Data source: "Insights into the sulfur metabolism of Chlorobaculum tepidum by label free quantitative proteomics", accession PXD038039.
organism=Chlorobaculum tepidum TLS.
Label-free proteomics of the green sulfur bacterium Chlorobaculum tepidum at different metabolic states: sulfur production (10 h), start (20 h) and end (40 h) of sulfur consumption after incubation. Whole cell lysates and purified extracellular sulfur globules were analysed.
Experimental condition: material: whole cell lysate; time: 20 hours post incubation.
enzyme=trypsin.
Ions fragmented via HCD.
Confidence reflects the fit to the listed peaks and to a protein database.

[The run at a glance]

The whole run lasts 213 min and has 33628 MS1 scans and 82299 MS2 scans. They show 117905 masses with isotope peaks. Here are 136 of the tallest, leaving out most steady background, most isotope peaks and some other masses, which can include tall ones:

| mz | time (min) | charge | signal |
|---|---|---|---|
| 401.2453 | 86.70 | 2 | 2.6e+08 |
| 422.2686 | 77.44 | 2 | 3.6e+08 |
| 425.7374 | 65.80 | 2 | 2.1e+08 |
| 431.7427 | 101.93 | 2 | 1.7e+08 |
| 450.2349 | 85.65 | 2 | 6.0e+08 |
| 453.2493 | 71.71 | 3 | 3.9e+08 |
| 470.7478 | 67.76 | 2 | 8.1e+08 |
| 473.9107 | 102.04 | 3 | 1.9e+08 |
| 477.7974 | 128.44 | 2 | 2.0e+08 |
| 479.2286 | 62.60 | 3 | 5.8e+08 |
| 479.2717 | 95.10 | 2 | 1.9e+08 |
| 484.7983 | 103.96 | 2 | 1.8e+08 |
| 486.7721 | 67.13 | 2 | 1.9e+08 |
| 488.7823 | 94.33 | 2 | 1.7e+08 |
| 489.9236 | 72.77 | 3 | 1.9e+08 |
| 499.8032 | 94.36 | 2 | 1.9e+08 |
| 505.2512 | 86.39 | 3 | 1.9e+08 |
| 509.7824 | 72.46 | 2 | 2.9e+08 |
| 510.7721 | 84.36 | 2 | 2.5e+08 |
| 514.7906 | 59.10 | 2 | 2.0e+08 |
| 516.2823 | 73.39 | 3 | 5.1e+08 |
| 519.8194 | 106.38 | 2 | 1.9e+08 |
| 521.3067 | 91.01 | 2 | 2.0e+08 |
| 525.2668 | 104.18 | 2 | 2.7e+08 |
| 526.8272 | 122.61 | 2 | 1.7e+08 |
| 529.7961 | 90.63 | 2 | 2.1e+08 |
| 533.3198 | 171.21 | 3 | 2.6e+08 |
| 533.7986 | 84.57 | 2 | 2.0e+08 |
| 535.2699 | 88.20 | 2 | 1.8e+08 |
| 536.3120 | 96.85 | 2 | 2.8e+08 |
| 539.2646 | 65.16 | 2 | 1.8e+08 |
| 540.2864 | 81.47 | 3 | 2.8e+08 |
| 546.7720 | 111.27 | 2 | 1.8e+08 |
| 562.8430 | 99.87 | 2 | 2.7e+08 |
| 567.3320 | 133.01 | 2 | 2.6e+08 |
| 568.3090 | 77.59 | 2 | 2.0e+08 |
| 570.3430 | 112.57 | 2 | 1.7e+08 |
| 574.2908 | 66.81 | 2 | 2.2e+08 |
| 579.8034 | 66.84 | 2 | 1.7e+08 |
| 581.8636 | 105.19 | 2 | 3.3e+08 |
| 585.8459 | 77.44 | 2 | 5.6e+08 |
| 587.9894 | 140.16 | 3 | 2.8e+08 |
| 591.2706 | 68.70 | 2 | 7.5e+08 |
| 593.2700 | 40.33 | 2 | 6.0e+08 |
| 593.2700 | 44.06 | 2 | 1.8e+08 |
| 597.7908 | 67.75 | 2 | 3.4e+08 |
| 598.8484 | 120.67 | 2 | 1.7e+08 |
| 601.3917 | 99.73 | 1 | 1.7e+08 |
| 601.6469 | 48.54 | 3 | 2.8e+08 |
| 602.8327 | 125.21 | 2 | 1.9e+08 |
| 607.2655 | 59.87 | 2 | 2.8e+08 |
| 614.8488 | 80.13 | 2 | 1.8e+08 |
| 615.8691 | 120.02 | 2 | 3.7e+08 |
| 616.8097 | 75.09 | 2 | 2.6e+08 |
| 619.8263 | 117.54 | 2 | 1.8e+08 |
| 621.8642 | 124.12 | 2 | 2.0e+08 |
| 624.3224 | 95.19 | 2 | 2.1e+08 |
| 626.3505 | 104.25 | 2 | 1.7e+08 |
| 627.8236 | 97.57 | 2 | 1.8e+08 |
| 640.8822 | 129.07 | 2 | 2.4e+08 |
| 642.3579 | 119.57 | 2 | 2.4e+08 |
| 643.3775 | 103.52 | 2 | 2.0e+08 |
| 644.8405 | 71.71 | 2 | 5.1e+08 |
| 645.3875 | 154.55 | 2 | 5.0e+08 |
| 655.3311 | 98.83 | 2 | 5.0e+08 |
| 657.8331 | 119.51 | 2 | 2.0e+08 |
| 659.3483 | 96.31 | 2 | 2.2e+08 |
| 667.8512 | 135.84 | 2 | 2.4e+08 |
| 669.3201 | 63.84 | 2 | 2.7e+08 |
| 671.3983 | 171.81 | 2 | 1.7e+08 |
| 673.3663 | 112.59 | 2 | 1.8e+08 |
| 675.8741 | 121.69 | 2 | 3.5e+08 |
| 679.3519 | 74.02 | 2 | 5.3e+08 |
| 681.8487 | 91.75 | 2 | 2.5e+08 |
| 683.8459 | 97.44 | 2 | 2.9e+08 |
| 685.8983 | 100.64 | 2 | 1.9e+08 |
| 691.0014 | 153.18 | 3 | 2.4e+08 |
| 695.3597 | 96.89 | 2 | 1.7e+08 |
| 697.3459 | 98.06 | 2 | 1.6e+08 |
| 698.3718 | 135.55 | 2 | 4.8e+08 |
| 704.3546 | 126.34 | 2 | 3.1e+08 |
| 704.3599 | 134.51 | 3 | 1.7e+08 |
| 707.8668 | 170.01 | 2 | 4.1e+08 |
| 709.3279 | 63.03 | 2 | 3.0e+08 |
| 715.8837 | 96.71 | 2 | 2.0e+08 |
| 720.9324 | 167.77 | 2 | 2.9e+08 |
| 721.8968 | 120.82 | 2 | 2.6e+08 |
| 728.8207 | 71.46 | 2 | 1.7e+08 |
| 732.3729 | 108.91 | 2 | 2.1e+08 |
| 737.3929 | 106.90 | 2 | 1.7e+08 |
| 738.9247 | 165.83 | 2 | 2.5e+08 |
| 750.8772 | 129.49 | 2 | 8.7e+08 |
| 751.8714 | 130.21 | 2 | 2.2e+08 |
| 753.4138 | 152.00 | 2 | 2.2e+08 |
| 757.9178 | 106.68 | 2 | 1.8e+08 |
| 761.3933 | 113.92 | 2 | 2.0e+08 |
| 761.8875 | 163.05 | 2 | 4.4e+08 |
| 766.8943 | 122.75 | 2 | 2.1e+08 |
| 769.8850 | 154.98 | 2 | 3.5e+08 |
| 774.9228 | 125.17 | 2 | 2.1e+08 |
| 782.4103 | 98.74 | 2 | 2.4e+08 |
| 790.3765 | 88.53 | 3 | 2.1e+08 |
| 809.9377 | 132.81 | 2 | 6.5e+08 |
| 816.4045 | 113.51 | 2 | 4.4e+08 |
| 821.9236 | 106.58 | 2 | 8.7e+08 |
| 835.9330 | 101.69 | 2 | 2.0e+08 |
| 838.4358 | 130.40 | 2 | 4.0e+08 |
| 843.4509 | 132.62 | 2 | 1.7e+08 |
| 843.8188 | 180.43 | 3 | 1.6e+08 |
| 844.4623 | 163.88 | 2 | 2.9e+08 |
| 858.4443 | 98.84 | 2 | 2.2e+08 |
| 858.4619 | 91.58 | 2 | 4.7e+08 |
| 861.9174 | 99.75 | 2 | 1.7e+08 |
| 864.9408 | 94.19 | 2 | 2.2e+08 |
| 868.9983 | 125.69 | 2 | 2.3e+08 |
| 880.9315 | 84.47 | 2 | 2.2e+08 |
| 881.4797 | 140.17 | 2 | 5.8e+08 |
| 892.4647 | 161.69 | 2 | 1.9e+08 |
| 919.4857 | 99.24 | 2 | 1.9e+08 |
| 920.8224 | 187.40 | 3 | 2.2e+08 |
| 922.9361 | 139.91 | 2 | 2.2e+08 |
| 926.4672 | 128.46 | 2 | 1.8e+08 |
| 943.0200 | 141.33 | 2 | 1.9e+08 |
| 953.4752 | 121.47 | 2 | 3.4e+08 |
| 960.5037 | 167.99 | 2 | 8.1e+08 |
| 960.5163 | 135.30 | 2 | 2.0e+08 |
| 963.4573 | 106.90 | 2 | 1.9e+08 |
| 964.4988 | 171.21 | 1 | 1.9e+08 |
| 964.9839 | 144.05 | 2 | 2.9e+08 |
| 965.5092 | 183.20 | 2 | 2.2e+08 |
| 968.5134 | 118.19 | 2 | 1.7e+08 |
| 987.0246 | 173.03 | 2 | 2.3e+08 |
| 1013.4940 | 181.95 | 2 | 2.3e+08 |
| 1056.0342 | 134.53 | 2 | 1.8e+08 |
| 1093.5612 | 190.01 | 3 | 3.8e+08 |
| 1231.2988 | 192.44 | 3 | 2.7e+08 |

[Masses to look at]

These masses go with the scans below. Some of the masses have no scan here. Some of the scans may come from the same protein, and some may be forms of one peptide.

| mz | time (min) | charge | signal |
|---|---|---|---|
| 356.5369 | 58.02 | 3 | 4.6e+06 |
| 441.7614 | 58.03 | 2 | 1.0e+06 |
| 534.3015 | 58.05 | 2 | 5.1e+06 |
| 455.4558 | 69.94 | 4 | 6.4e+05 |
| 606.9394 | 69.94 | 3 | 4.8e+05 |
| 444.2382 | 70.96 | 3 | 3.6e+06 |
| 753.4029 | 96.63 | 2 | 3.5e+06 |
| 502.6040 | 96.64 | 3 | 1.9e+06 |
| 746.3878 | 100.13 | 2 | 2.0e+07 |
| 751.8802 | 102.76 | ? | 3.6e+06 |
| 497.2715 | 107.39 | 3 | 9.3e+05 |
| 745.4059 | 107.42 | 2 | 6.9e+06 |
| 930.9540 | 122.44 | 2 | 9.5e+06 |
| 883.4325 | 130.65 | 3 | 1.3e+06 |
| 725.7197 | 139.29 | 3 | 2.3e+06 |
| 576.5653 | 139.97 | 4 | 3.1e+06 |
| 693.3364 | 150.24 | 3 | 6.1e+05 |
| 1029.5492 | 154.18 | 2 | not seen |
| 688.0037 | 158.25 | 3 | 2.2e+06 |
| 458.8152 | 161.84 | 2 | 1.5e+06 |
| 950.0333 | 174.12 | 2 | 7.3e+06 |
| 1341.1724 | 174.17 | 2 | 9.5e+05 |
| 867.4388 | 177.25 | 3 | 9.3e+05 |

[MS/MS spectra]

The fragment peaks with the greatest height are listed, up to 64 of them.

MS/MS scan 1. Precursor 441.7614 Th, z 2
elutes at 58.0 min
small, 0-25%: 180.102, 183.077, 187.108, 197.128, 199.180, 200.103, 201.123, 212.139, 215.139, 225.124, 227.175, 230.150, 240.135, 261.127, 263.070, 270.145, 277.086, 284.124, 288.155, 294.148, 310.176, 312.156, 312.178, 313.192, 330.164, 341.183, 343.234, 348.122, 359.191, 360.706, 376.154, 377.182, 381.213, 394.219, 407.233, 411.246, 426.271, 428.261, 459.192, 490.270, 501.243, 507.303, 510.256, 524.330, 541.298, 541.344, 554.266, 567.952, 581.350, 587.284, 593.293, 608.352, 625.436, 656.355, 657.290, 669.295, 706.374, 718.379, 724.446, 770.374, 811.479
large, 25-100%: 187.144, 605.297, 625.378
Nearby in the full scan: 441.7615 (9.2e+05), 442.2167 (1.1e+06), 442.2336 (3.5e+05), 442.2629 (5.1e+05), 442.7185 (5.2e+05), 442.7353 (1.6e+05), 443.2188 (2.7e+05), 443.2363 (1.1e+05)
Fragment annotation: 312.178 [y2]; 411.246 [y3]; 524.330 [y4]; 625.378 [y5]; 313.192 [y5^2+]; 724.446 [y6]; 811.479 [y7]; 359.191 [b4]; 394.219 [y3-17]; 507.303 [y4-17]; 608.352 [y5-17]; 240.135 [b3-18]; 341.183 [b4-18]; 230.150 [a3]; 270.145 [int SVT-18]; 288.155 [int SVT]
Best hit: ASVTLVHR
ID confidence: confident

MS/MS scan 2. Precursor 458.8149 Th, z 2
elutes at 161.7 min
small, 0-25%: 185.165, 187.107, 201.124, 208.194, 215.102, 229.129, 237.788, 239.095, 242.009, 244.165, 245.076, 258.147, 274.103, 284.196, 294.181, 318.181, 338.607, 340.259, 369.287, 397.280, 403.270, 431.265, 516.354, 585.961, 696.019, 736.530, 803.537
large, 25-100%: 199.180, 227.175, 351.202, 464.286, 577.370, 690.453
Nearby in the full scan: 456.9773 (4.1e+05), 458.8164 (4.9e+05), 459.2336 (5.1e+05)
Fragment annotation: 294.181 [y2]; 351.202 [y3]; 464.286 [y4]; 577.370 [y5]; 690.453 [y6]; 803.537 [y7]; 227.175 [b2]; 340.259 [b3]; 199.180 [a2]; 284.196 [int LIG]; 318.181 [int IGF]; 397.280 [int ILIG]; 431.265 [int LIGF]
Best hit: LLILIGFK
ID confidence: confident

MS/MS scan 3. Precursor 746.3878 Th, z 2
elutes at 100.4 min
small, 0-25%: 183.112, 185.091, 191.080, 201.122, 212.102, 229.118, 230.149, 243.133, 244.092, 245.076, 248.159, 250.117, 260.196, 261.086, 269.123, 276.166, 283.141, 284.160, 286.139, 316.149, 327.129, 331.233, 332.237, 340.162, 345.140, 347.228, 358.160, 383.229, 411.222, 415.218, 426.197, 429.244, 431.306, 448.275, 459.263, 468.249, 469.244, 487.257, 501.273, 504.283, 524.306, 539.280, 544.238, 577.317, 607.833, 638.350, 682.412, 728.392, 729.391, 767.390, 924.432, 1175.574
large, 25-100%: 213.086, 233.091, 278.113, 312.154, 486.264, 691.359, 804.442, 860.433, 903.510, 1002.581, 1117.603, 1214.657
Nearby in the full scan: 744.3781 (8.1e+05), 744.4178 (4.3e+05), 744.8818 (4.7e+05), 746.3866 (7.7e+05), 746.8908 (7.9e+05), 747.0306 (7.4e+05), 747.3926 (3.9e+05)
Fragment annotation: 248.159 [y2]; 347.228 [y3]; 448.275 [y4]; 577.317 [y5]; 691.359 [y6]; 804.442 [y7]; 903.510 [y8]; 1002.581 [y9]; 1117.603 [y10]; 1214.657 [y11]; 607.833 [y11^2+]; 278.113 [b2]; 230.149 [y2-18]; 261.086 [b2-17]; 250.117 [a2]; 312.154 [int PDV]; 327.129 [int NPD]; 345.140 [int NET]; 411.222 [int PDVV]; 426.197 [int NPDV]; 524.306 [int PDVVL]; 638.350 [int PDVVLN]
Best hit: YNPDVVLNETVTK
ID confidence: confident

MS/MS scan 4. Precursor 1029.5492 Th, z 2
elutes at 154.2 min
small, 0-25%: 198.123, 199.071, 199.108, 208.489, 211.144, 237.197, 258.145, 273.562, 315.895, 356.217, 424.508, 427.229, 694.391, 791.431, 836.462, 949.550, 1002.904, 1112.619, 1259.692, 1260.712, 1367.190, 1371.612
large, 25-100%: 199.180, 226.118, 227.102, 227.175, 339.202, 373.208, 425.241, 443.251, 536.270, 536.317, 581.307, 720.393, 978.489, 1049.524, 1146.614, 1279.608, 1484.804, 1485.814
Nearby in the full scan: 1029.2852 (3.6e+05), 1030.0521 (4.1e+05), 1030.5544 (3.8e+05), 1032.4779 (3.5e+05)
Fragment annotation: 373.208 [y3]; 536.270 [y4]; 720.393 [y6]; 791.431 [y7]; 1146.614 [y11]; 1259.692 [y12]; 694.391 [y13^2+]; 1484.804 [y14]; 227.175 [b2]; 356.217 [b3]; 443.251 [b4]; 258.145 [y2-18]; 425.241 [b4-18]; 199.180 [a2]; 198.123 [int PQ-28]; 199.108 [int PE-28]; 226.118 [int PQ]; 227.102 [int PE]; 339.202 [int PQL]; 581.307 [int PQLGGQ]; 1485.814 [y14 iso1]
Best hit: IIESMPQLGGQLAALYPEK
ID confidence: confident

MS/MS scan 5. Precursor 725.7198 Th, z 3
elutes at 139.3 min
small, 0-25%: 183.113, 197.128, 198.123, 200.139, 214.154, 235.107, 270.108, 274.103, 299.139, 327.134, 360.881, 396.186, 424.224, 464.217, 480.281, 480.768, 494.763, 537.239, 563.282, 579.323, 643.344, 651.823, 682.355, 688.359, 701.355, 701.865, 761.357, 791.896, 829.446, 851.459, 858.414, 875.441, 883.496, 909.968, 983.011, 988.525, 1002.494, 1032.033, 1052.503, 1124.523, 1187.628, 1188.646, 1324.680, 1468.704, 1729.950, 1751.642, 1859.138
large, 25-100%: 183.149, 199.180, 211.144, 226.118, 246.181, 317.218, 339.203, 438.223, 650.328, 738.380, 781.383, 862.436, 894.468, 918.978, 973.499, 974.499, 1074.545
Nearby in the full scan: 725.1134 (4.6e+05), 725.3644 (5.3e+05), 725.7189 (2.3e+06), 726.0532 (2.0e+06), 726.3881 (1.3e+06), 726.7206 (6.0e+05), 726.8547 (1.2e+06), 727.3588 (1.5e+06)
Fragment annotation: 246.181 [y2]; 317.218 [y3]; 480.281 [y4]; 643.344 [y5]; 829.446 [y7]; 973.499 [y9]; 1074.545 [y10]; 1187.628 [y11]; 1324.680 [y12]; 862.436 [y16^2+]; 918.978 [y17^2+]; 983.011 [y18^2+]; 211.144 [b2]; 339.203 [b3]; 851.459 [b8]; 988.525 [b9]; 494.763 [b9^2+]; 909.968 [y17-18^2+]; 974.499 [y18-17^2+]; 183.149 [a2]; 198.123 [int PQ-28]; 226.118 [int PQ]; 235.107 [int YA]; 299.139 [int YY-28]; 327.134 [int YY]
Best hit: LPQLGNIDHLTGSSVYYAVK
ID confidence: confident

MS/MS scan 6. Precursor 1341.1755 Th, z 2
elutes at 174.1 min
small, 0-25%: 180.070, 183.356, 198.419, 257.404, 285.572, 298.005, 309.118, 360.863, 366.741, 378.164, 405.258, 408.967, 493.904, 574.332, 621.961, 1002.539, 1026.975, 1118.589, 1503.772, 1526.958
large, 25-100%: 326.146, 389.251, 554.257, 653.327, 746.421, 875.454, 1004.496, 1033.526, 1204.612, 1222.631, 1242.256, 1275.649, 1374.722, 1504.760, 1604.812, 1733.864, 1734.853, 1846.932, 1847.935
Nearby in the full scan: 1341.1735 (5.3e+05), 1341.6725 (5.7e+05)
Fragment annotation: 389.251 [y3]; 746.421 [y7]; 875.454 [y8]; 1004.496 [y9]; 1204.612 [y11]; 1275.649 [y12]; 1374.722 [y13]; 1503.772 [y14]; 1604.812 [y15]; 1733.864 [y16]; 1846.932 [y17]; 326.146 [b4-18]; 554.257 [b6-18]; 653.327 [b7-18]; 378.164 [int DVY]; 1734.853 [y16 iso1]; 1847.935 [y17 iso1]
Best hit: ANGTIDVYLETEVASIEESNGVLTR at M+1
ID confidence: fairly confident

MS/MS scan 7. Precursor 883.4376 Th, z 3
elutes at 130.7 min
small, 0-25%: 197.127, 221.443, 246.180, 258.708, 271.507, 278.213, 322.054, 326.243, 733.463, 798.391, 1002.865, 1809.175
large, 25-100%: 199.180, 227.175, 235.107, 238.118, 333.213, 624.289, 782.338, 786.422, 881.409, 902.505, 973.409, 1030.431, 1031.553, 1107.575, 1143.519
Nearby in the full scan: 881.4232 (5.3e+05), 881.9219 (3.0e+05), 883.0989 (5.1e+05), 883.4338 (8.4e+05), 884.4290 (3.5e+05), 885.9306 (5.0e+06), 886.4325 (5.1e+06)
Fragment annotation: nothing assigned
Best hit: unidentified

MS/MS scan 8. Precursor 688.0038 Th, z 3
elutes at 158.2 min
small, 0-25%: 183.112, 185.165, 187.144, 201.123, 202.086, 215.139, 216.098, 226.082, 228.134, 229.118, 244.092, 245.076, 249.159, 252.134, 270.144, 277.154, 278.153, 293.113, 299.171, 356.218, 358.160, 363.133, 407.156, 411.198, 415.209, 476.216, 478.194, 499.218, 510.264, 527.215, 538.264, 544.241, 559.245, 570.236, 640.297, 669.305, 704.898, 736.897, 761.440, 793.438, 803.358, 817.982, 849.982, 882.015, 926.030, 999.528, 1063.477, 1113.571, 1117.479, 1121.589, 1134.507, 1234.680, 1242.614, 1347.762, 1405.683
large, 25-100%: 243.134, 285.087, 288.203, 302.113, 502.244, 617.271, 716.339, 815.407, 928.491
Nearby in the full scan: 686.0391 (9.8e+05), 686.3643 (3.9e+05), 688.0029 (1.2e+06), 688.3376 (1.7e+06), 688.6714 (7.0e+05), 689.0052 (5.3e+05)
Fragment annotation: 278.153 [y2]; 415.209 [y3]; 502.244 [y4]; 617.271 [y5]; 716.339 [y6]; 815.407 [y7]; 928.491 [y8]; 999.528 [y9]; 1113.571 [y10]; 1242.614 [y11]; 1405.683 [y12]; 302.113 [b2]; 544.241 [b4]; 1063.477 [b8]; 1134.507 [b9]; 1117.479 [b9-17]; 201.123 [int DL-28]; 215.139 [int LE-28]; 216.098 [int EN-28]; 226.082 [int EN-18]; 229.118 [int DL]; 243.134 [int LE]; 244.092 [int EN]; 249.159 [int LY-28]; 277.154 [int LY]; 293.113 [int YE]; 299.171 [int NAL]; 356.218 [int LEL]; 358.160 [int DLE]; 407.156 [int YEN]; 478.194 [int YENA]
Best hit: WDLELYENALVVDSHMK
ID confidence: confident

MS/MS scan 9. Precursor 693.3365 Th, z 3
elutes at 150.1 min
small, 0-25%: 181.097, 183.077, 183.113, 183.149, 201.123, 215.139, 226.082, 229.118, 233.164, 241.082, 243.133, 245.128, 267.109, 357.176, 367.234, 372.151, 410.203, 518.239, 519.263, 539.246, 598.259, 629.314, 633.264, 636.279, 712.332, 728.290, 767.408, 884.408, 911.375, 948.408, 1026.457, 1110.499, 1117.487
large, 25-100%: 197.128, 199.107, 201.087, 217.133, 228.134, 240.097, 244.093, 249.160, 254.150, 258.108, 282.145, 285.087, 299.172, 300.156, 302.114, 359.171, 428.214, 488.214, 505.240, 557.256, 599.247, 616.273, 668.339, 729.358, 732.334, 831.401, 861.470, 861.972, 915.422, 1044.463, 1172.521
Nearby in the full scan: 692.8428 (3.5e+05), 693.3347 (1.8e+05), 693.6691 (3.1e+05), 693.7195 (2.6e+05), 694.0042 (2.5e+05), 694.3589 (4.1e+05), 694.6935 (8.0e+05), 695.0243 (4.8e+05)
Compared with scan 8, this peptide measures about 16.00 Da heavier. Shared peaks include that scan's b2. Moved by the same mass: that scan's y4 to 518.239, y5 to 633.264, y6 to 732.334, y7 to 831.401.
Fragment annotation: 518.239 [y4]; 633.264 [y5]; 732.334 [y6]; 831.401 [y7]; 302.114 [b2]; 668.339 [y6-64]; 767.408 [y7-64]; 1117.487 [b9-17]; 884.408 [b15-17^2+]
Best hit: WDLELYENALVVDSHM(ox)K
ID confidence: fairly confident

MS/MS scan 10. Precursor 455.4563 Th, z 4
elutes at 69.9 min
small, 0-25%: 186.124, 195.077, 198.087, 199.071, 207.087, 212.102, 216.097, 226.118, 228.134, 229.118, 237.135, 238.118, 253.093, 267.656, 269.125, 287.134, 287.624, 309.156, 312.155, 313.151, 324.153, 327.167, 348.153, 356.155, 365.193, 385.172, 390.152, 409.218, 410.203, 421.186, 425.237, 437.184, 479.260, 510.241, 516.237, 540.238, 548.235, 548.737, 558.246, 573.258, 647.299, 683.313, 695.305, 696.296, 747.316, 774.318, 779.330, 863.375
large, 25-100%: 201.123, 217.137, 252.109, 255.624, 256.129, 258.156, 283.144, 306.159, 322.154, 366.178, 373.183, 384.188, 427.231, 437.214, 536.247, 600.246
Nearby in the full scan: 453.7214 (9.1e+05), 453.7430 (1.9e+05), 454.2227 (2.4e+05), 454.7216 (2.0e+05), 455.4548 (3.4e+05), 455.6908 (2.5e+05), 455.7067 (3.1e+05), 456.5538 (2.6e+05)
Fragment annotation: 306.159 [y2]; 421.186 [y3]; 558.246 [y4]; 695.305 [y5]; 348.153 [y5^2+]; 540.238 [y9^2+]; 312.155 [b3-64]; 425.237 [b4-64]
Best hit: M(ox)LDIHNPATDHHDMR
ID confidence: fairly confident

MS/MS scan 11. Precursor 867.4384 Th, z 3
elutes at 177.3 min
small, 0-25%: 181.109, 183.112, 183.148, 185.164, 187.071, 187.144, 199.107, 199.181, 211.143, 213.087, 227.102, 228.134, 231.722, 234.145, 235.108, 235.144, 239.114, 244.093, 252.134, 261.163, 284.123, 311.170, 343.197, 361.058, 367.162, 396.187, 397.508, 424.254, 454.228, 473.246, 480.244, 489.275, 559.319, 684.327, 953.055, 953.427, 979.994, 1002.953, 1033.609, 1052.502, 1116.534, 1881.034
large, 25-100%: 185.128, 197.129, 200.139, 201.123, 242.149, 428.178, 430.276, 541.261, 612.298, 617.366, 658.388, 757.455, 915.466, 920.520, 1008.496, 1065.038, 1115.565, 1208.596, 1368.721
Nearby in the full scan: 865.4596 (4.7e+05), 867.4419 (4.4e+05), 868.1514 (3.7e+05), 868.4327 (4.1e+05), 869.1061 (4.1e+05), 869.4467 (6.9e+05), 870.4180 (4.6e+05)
Fragment annotation: nothing assigned
Best hit: none found

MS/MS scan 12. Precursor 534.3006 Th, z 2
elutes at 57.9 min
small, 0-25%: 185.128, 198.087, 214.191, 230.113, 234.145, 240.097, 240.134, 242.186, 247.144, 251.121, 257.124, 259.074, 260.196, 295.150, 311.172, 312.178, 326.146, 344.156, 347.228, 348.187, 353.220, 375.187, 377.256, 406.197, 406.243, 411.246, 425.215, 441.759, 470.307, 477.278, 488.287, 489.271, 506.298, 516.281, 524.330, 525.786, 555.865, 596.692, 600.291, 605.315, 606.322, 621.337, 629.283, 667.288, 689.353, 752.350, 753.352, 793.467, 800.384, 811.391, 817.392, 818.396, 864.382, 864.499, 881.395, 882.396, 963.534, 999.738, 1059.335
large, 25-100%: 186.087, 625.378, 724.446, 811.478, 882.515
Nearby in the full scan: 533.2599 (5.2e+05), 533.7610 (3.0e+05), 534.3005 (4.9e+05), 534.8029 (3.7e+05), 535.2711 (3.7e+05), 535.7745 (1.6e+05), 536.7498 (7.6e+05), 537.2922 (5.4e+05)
Compared with scan 1, this peptide measures about 185.08 Da heavier. The two peak together, so the shorter may have broken off the longer in the ion source. The peaks in common include scan 1's y2, y3, y4, y5, y6 and y7.
Fragment annotation: 312.178 [y2]; 411.246 [y3]; 524.330 [y4]; 625.378 [y5]; 724.446 [y6]; 811.478 [y7]; 406.243 [y7^2+]; 882.515 [y8]; 441.759 [y8^2+]; 477.278 [y9^2+]; 186.087 [b2]; 257.124 [b3]; 344.156 [b4]; 295.150 [y2-17]; 793.467 [y7-18]; 864.499 [y8-18]; 240.097 [b3-17]; 326.146 [b4-18]; 425.215 [b5-18]; 525.786 [precursor-17^2+]; 230.113 [int AAS]
Best hit: NAASVTLVHR
ID confidence: confident
Further peaks fit a co-eluting peptide: ALEM(ox)EESLK (2+), giving 185.128 [b2]; 260.196 [y2]; 347.228 [y3]; 605.315 [y5]; 752.350 [y6]; 881.395 [y7]

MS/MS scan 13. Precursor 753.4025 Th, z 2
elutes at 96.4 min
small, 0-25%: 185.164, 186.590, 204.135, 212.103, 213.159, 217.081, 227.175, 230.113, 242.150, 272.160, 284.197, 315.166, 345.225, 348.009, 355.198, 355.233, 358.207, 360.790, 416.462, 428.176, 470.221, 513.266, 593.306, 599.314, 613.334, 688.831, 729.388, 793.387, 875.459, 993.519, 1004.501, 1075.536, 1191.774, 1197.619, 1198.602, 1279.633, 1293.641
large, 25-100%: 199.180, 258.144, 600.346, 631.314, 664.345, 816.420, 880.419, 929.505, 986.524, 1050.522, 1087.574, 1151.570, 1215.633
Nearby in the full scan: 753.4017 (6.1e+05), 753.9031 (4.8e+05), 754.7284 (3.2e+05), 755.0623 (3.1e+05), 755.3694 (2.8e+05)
Fragment annotation: 345.225 [y3]; 593.306 [y5]; 664.345 [y6]; 793.387 [y7]; 880.419 [y8]; 1050.522 [y10]; 1151.570 [y11]; 1279.633 [y12]; 227.175 [b2]; 355.233 [b3]; 600.346 [y6-64]; 729.388 [y7-64]; 816.420 [y8-64]; 929.505 [y9-64]; 986.524 [y10-64]; 1087.574 [y11-64]; 1215.633 [y12-64]; 631.314 [y12-18^2+]; 199.180 [a2]; 258.144 [int GLS]; 272.160 [int TGL]
Best hit: IIQTGLSEATM(ox)AVR
ID confidence: confident

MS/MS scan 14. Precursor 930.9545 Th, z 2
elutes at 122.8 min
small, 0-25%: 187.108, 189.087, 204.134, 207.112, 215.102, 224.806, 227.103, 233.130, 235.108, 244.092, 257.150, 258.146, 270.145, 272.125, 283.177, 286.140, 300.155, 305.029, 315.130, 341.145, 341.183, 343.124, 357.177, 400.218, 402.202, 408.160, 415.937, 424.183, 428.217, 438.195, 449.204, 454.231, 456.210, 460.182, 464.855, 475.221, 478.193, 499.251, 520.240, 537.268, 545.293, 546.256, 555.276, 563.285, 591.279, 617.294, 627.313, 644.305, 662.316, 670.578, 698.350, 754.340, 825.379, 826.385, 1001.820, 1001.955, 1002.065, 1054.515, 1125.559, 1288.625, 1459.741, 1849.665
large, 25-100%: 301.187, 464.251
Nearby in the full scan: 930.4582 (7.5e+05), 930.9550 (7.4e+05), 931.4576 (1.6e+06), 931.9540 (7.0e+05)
Fragment annotation: 204.134 [y2]; 301.187 [y3]; 464.251 [y4]; 627.313 [y5]; 698.350 [y6]; 1054.515 [y10]; 1125.559 [y11]; 563.285 [y11^2+]; 1288.625 [y12]; 189.087 [b2]; 187.108 [y2-17]; 283.177 [y3-18]; 270.145 [b3-18]; 555.276 [b6-18]; 207.112 [int YA-28]; 215.102 [int VD]; 235.108 [int YA]; 244.092 [int AGD]; 272.125 [int VDG]; 286.140 [int DGL]; 300.155 [int DIA]; 315.130 [int AAGD]; 357.177 [int AGDI]; 424.183 [int YYP]; 449.204 [int DGLY]
Best hit: TSVDGLYAAGDIAYYPGK
ID confidence: confident

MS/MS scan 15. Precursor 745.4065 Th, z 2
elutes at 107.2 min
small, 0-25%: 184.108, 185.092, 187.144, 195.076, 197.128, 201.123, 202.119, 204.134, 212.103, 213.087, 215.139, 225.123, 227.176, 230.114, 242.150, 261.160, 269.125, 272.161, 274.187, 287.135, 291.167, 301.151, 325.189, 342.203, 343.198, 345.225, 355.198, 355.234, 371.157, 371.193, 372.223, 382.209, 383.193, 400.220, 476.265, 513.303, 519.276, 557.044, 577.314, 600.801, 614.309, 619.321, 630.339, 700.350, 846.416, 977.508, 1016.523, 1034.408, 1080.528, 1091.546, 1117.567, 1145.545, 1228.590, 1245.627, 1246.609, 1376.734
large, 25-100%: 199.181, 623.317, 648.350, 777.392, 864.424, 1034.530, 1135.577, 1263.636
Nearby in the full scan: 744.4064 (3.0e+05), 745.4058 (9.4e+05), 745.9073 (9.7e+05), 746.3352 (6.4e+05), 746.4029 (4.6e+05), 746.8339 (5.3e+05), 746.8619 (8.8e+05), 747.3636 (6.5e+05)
Compared with scan 13, this peptide measures about 15.99 Da lighter. Recurring here: that scan's b2, b3 and y3. Shifted by that mass: scan 13's y5 to 577.314, y6 to 648.350, y7 to 777.392, y8 to 864.424, y10 to 1034.530.
Fragment annotation: 274.187 [y2]; 345.225 [y3]; 476.265 [y4]; 577.314 [y5]; 648.350 [y6]; 777.392 [y7]; 864.424 [y8]; 977.508 [y9]; 1034.530 [y10]; 1135.577 [y11]; 1263.636 [y12]; 227.176 [b2]; 355.234 [b3]; 513.303 [b5]; 630.339 [y6-18]; 846.416 [y8-18]; 1016.523 [y10-18]; 1117.567 [y11-18]; 1245.627 [y12-18]; 1246.609 [y12-17]; 623.317 [y12-18^2+]; 199.181 [a2]; 201.123 [int LS]; 202.119 [int QT-28]; 212.103 [int QT-18]; 230.114 [int QT]; 242.150 [int IQ]; 269.125 [int QTG-18]; 272.161 [int TGL]; 287.135 [int QTG]; 325.189 [int IQT-18]; 343.198 [int IQT]; 400.220 [int IQTG]
Best hit: IIQTGLSEATMAVR
ID confidence: confident

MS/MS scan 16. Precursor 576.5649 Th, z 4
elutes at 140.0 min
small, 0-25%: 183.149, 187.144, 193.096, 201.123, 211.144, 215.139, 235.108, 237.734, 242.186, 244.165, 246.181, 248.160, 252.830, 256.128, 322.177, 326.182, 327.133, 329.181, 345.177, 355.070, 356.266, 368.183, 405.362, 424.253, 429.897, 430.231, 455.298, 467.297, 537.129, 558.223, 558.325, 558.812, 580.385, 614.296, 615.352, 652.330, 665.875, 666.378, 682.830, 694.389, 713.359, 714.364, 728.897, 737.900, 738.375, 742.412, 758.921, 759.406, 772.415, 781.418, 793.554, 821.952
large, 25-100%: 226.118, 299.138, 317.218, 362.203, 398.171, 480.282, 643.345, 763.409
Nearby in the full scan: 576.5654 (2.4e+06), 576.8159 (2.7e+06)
Relative to scan 5, the neutral mass is about 128.09 Da heavier. Recurring here: scan 5's y2, y3, y4 and y5. Shifted by that mass, divided by the ion's charge: that scan's b3 to 467.297 (b4 here), b9^2+ to 558.812 (b10^2+ here).
Fragment annotation: 246.181 [y2]; 317.218 [y3]; 480.282 [y4]; 643.345 [y5]; 322.177 [y5^2+]; 742.412 [y6]; 242.186 [b2]; 467.297 [b4]; 580.385 [b5]; 558.812 [b10^2+]; 615.352 [b11^2+]; 665.875 [b12^2+]; 694.389 [b13^2+]; 737.900 [b14^2+]; 781.418 [b15^2+]; 424.253 [b8-17^2+]; 728.897 [b14-18^2+]; 772.415 [b15-18^2+]; 821.952 [b16-18^2+]; 183.149 [int LP-28]; 187.144 [int LT-28]; 211.144 [int LP]; 215.139 [int LT]; 226.118 [int PQ]; 235.108 [int YA]; 299.138 [int YY-28]; 327.133 [int YY]; 398.171 [int YYA]; 666.378 [b12^2+ iso1]
Best hit: KLPQLGNIDHLTGSSVYYAVK
ID confidence: confident

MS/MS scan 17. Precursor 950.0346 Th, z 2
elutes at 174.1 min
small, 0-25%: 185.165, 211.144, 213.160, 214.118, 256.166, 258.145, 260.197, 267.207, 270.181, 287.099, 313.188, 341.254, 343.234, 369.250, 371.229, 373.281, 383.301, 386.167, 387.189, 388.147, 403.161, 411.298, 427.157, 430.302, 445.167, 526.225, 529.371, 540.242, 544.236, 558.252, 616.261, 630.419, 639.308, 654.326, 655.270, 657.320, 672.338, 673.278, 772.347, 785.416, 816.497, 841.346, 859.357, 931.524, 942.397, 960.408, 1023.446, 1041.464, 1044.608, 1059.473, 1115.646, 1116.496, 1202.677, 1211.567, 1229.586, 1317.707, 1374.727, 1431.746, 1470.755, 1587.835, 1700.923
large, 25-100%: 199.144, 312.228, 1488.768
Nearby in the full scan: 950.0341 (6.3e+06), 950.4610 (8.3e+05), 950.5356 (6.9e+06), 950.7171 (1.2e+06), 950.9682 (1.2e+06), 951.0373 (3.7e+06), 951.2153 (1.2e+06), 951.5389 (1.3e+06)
Fragment annotation: 260.197 [y2]; 373.281 [y3]; 430.302 [y4]; 529.371 [y5]; 630.419 [y6]; 816.497 [y7]; 931.524 [y8]; 1044.608 [y9]; 1115.646 [y10]; 1202.677 [y11]; 1317.707 [y12]; 1374.727 [y13]; 1431.746 [y14]; 1488.768 [y15]; 1587.835 [y16]; 1700.923 [y17]; 199.144 [b2]; 312.228 [b3]; 411.298 [b4]; 1470.755 [y15-18]; 785.416 [y16-18^2+]; 383.301 [a4]; 185.165 [int VI-28]; 213.160 [int VI]; 214.118 [int VGG]; 258.145 [int TVG]; 270.181 [int IVG]; 287.099 [int GGGD]; 369.250 [int VIVG]; 371.229 [int TVGL]; 387.189 [int DSAL]; 403.161 [int DWT]
Best hit: VVIVGGGDSALDWTVGLIK
ID confidence: confident

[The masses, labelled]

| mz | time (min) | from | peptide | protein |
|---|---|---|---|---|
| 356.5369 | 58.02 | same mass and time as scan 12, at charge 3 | NAASVTLVHR | CT1512 |
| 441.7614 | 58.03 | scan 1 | ASVTLVHR | CT1512 |
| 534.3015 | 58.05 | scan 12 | NAASVTLVHR | CT1512 |
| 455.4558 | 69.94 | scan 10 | M(ox)LDIHNPATDHHDMR | CT1512 |
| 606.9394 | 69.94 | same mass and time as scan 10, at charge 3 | M(ox)LDIHNPATDHHDMR | CT1512 |
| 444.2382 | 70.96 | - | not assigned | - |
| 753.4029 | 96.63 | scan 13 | IIQTGLSEATM(ox)AVR | CT1512 |
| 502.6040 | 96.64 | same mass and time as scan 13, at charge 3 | IIQTGLSEATM(ox)AVR | CT1512 |
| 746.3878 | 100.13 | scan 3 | YNPDVVLNETVTK | CT1512 |
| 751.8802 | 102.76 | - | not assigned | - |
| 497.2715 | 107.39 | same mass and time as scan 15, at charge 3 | IIQTGLSEATMAVR | CT1512 |
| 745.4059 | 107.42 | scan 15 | IIQTGLSEATMAVR | CT1512 |
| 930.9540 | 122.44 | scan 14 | TSVDGLYAAGDIAYYPGK | CT1512 |
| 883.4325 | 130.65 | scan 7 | not assigned | - |
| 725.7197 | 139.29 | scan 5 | LPQLGNIDHLTGSSVYYAVK | CT1512 |
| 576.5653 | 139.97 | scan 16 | KLPQLGNIDHLTGSSVYYAVK | CT1512 |
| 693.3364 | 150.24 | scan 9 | WDLELYENALVVDSHM(ox)K | CT1512 |
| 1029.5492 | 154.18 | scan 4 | IIESMPQLGGQLAALYPEK | CT1512 |
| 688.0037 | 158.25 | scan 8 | WDLELYENALVVDSHMK | CT1512 |
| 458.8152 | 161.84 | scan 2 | LLILIGFK | CT1512 |
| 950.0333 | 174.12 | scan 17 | VVIVGGGDSALDWTVGLIK | CT1512 |
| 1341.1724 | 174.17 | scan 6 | ANGTIDVYLETEVASIEESNGVLTR at M+1 | CT1512 |
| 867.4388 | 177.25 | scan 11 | not assigned | - |

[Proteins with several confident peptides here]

- Scans 1, 2, 3, 4, 5, 6, 8, 9, 10, 12, 13, 14, 15, 16 and 17: 13 peptides of Ferredoxin--NADP reductase (CT1512, Q8KCB2). These scans cover residues 1-15, 42-60, 87-99, 136-156, 166-194, 213-237, 255-262, 271-305 and 308-321 of its 360 residues.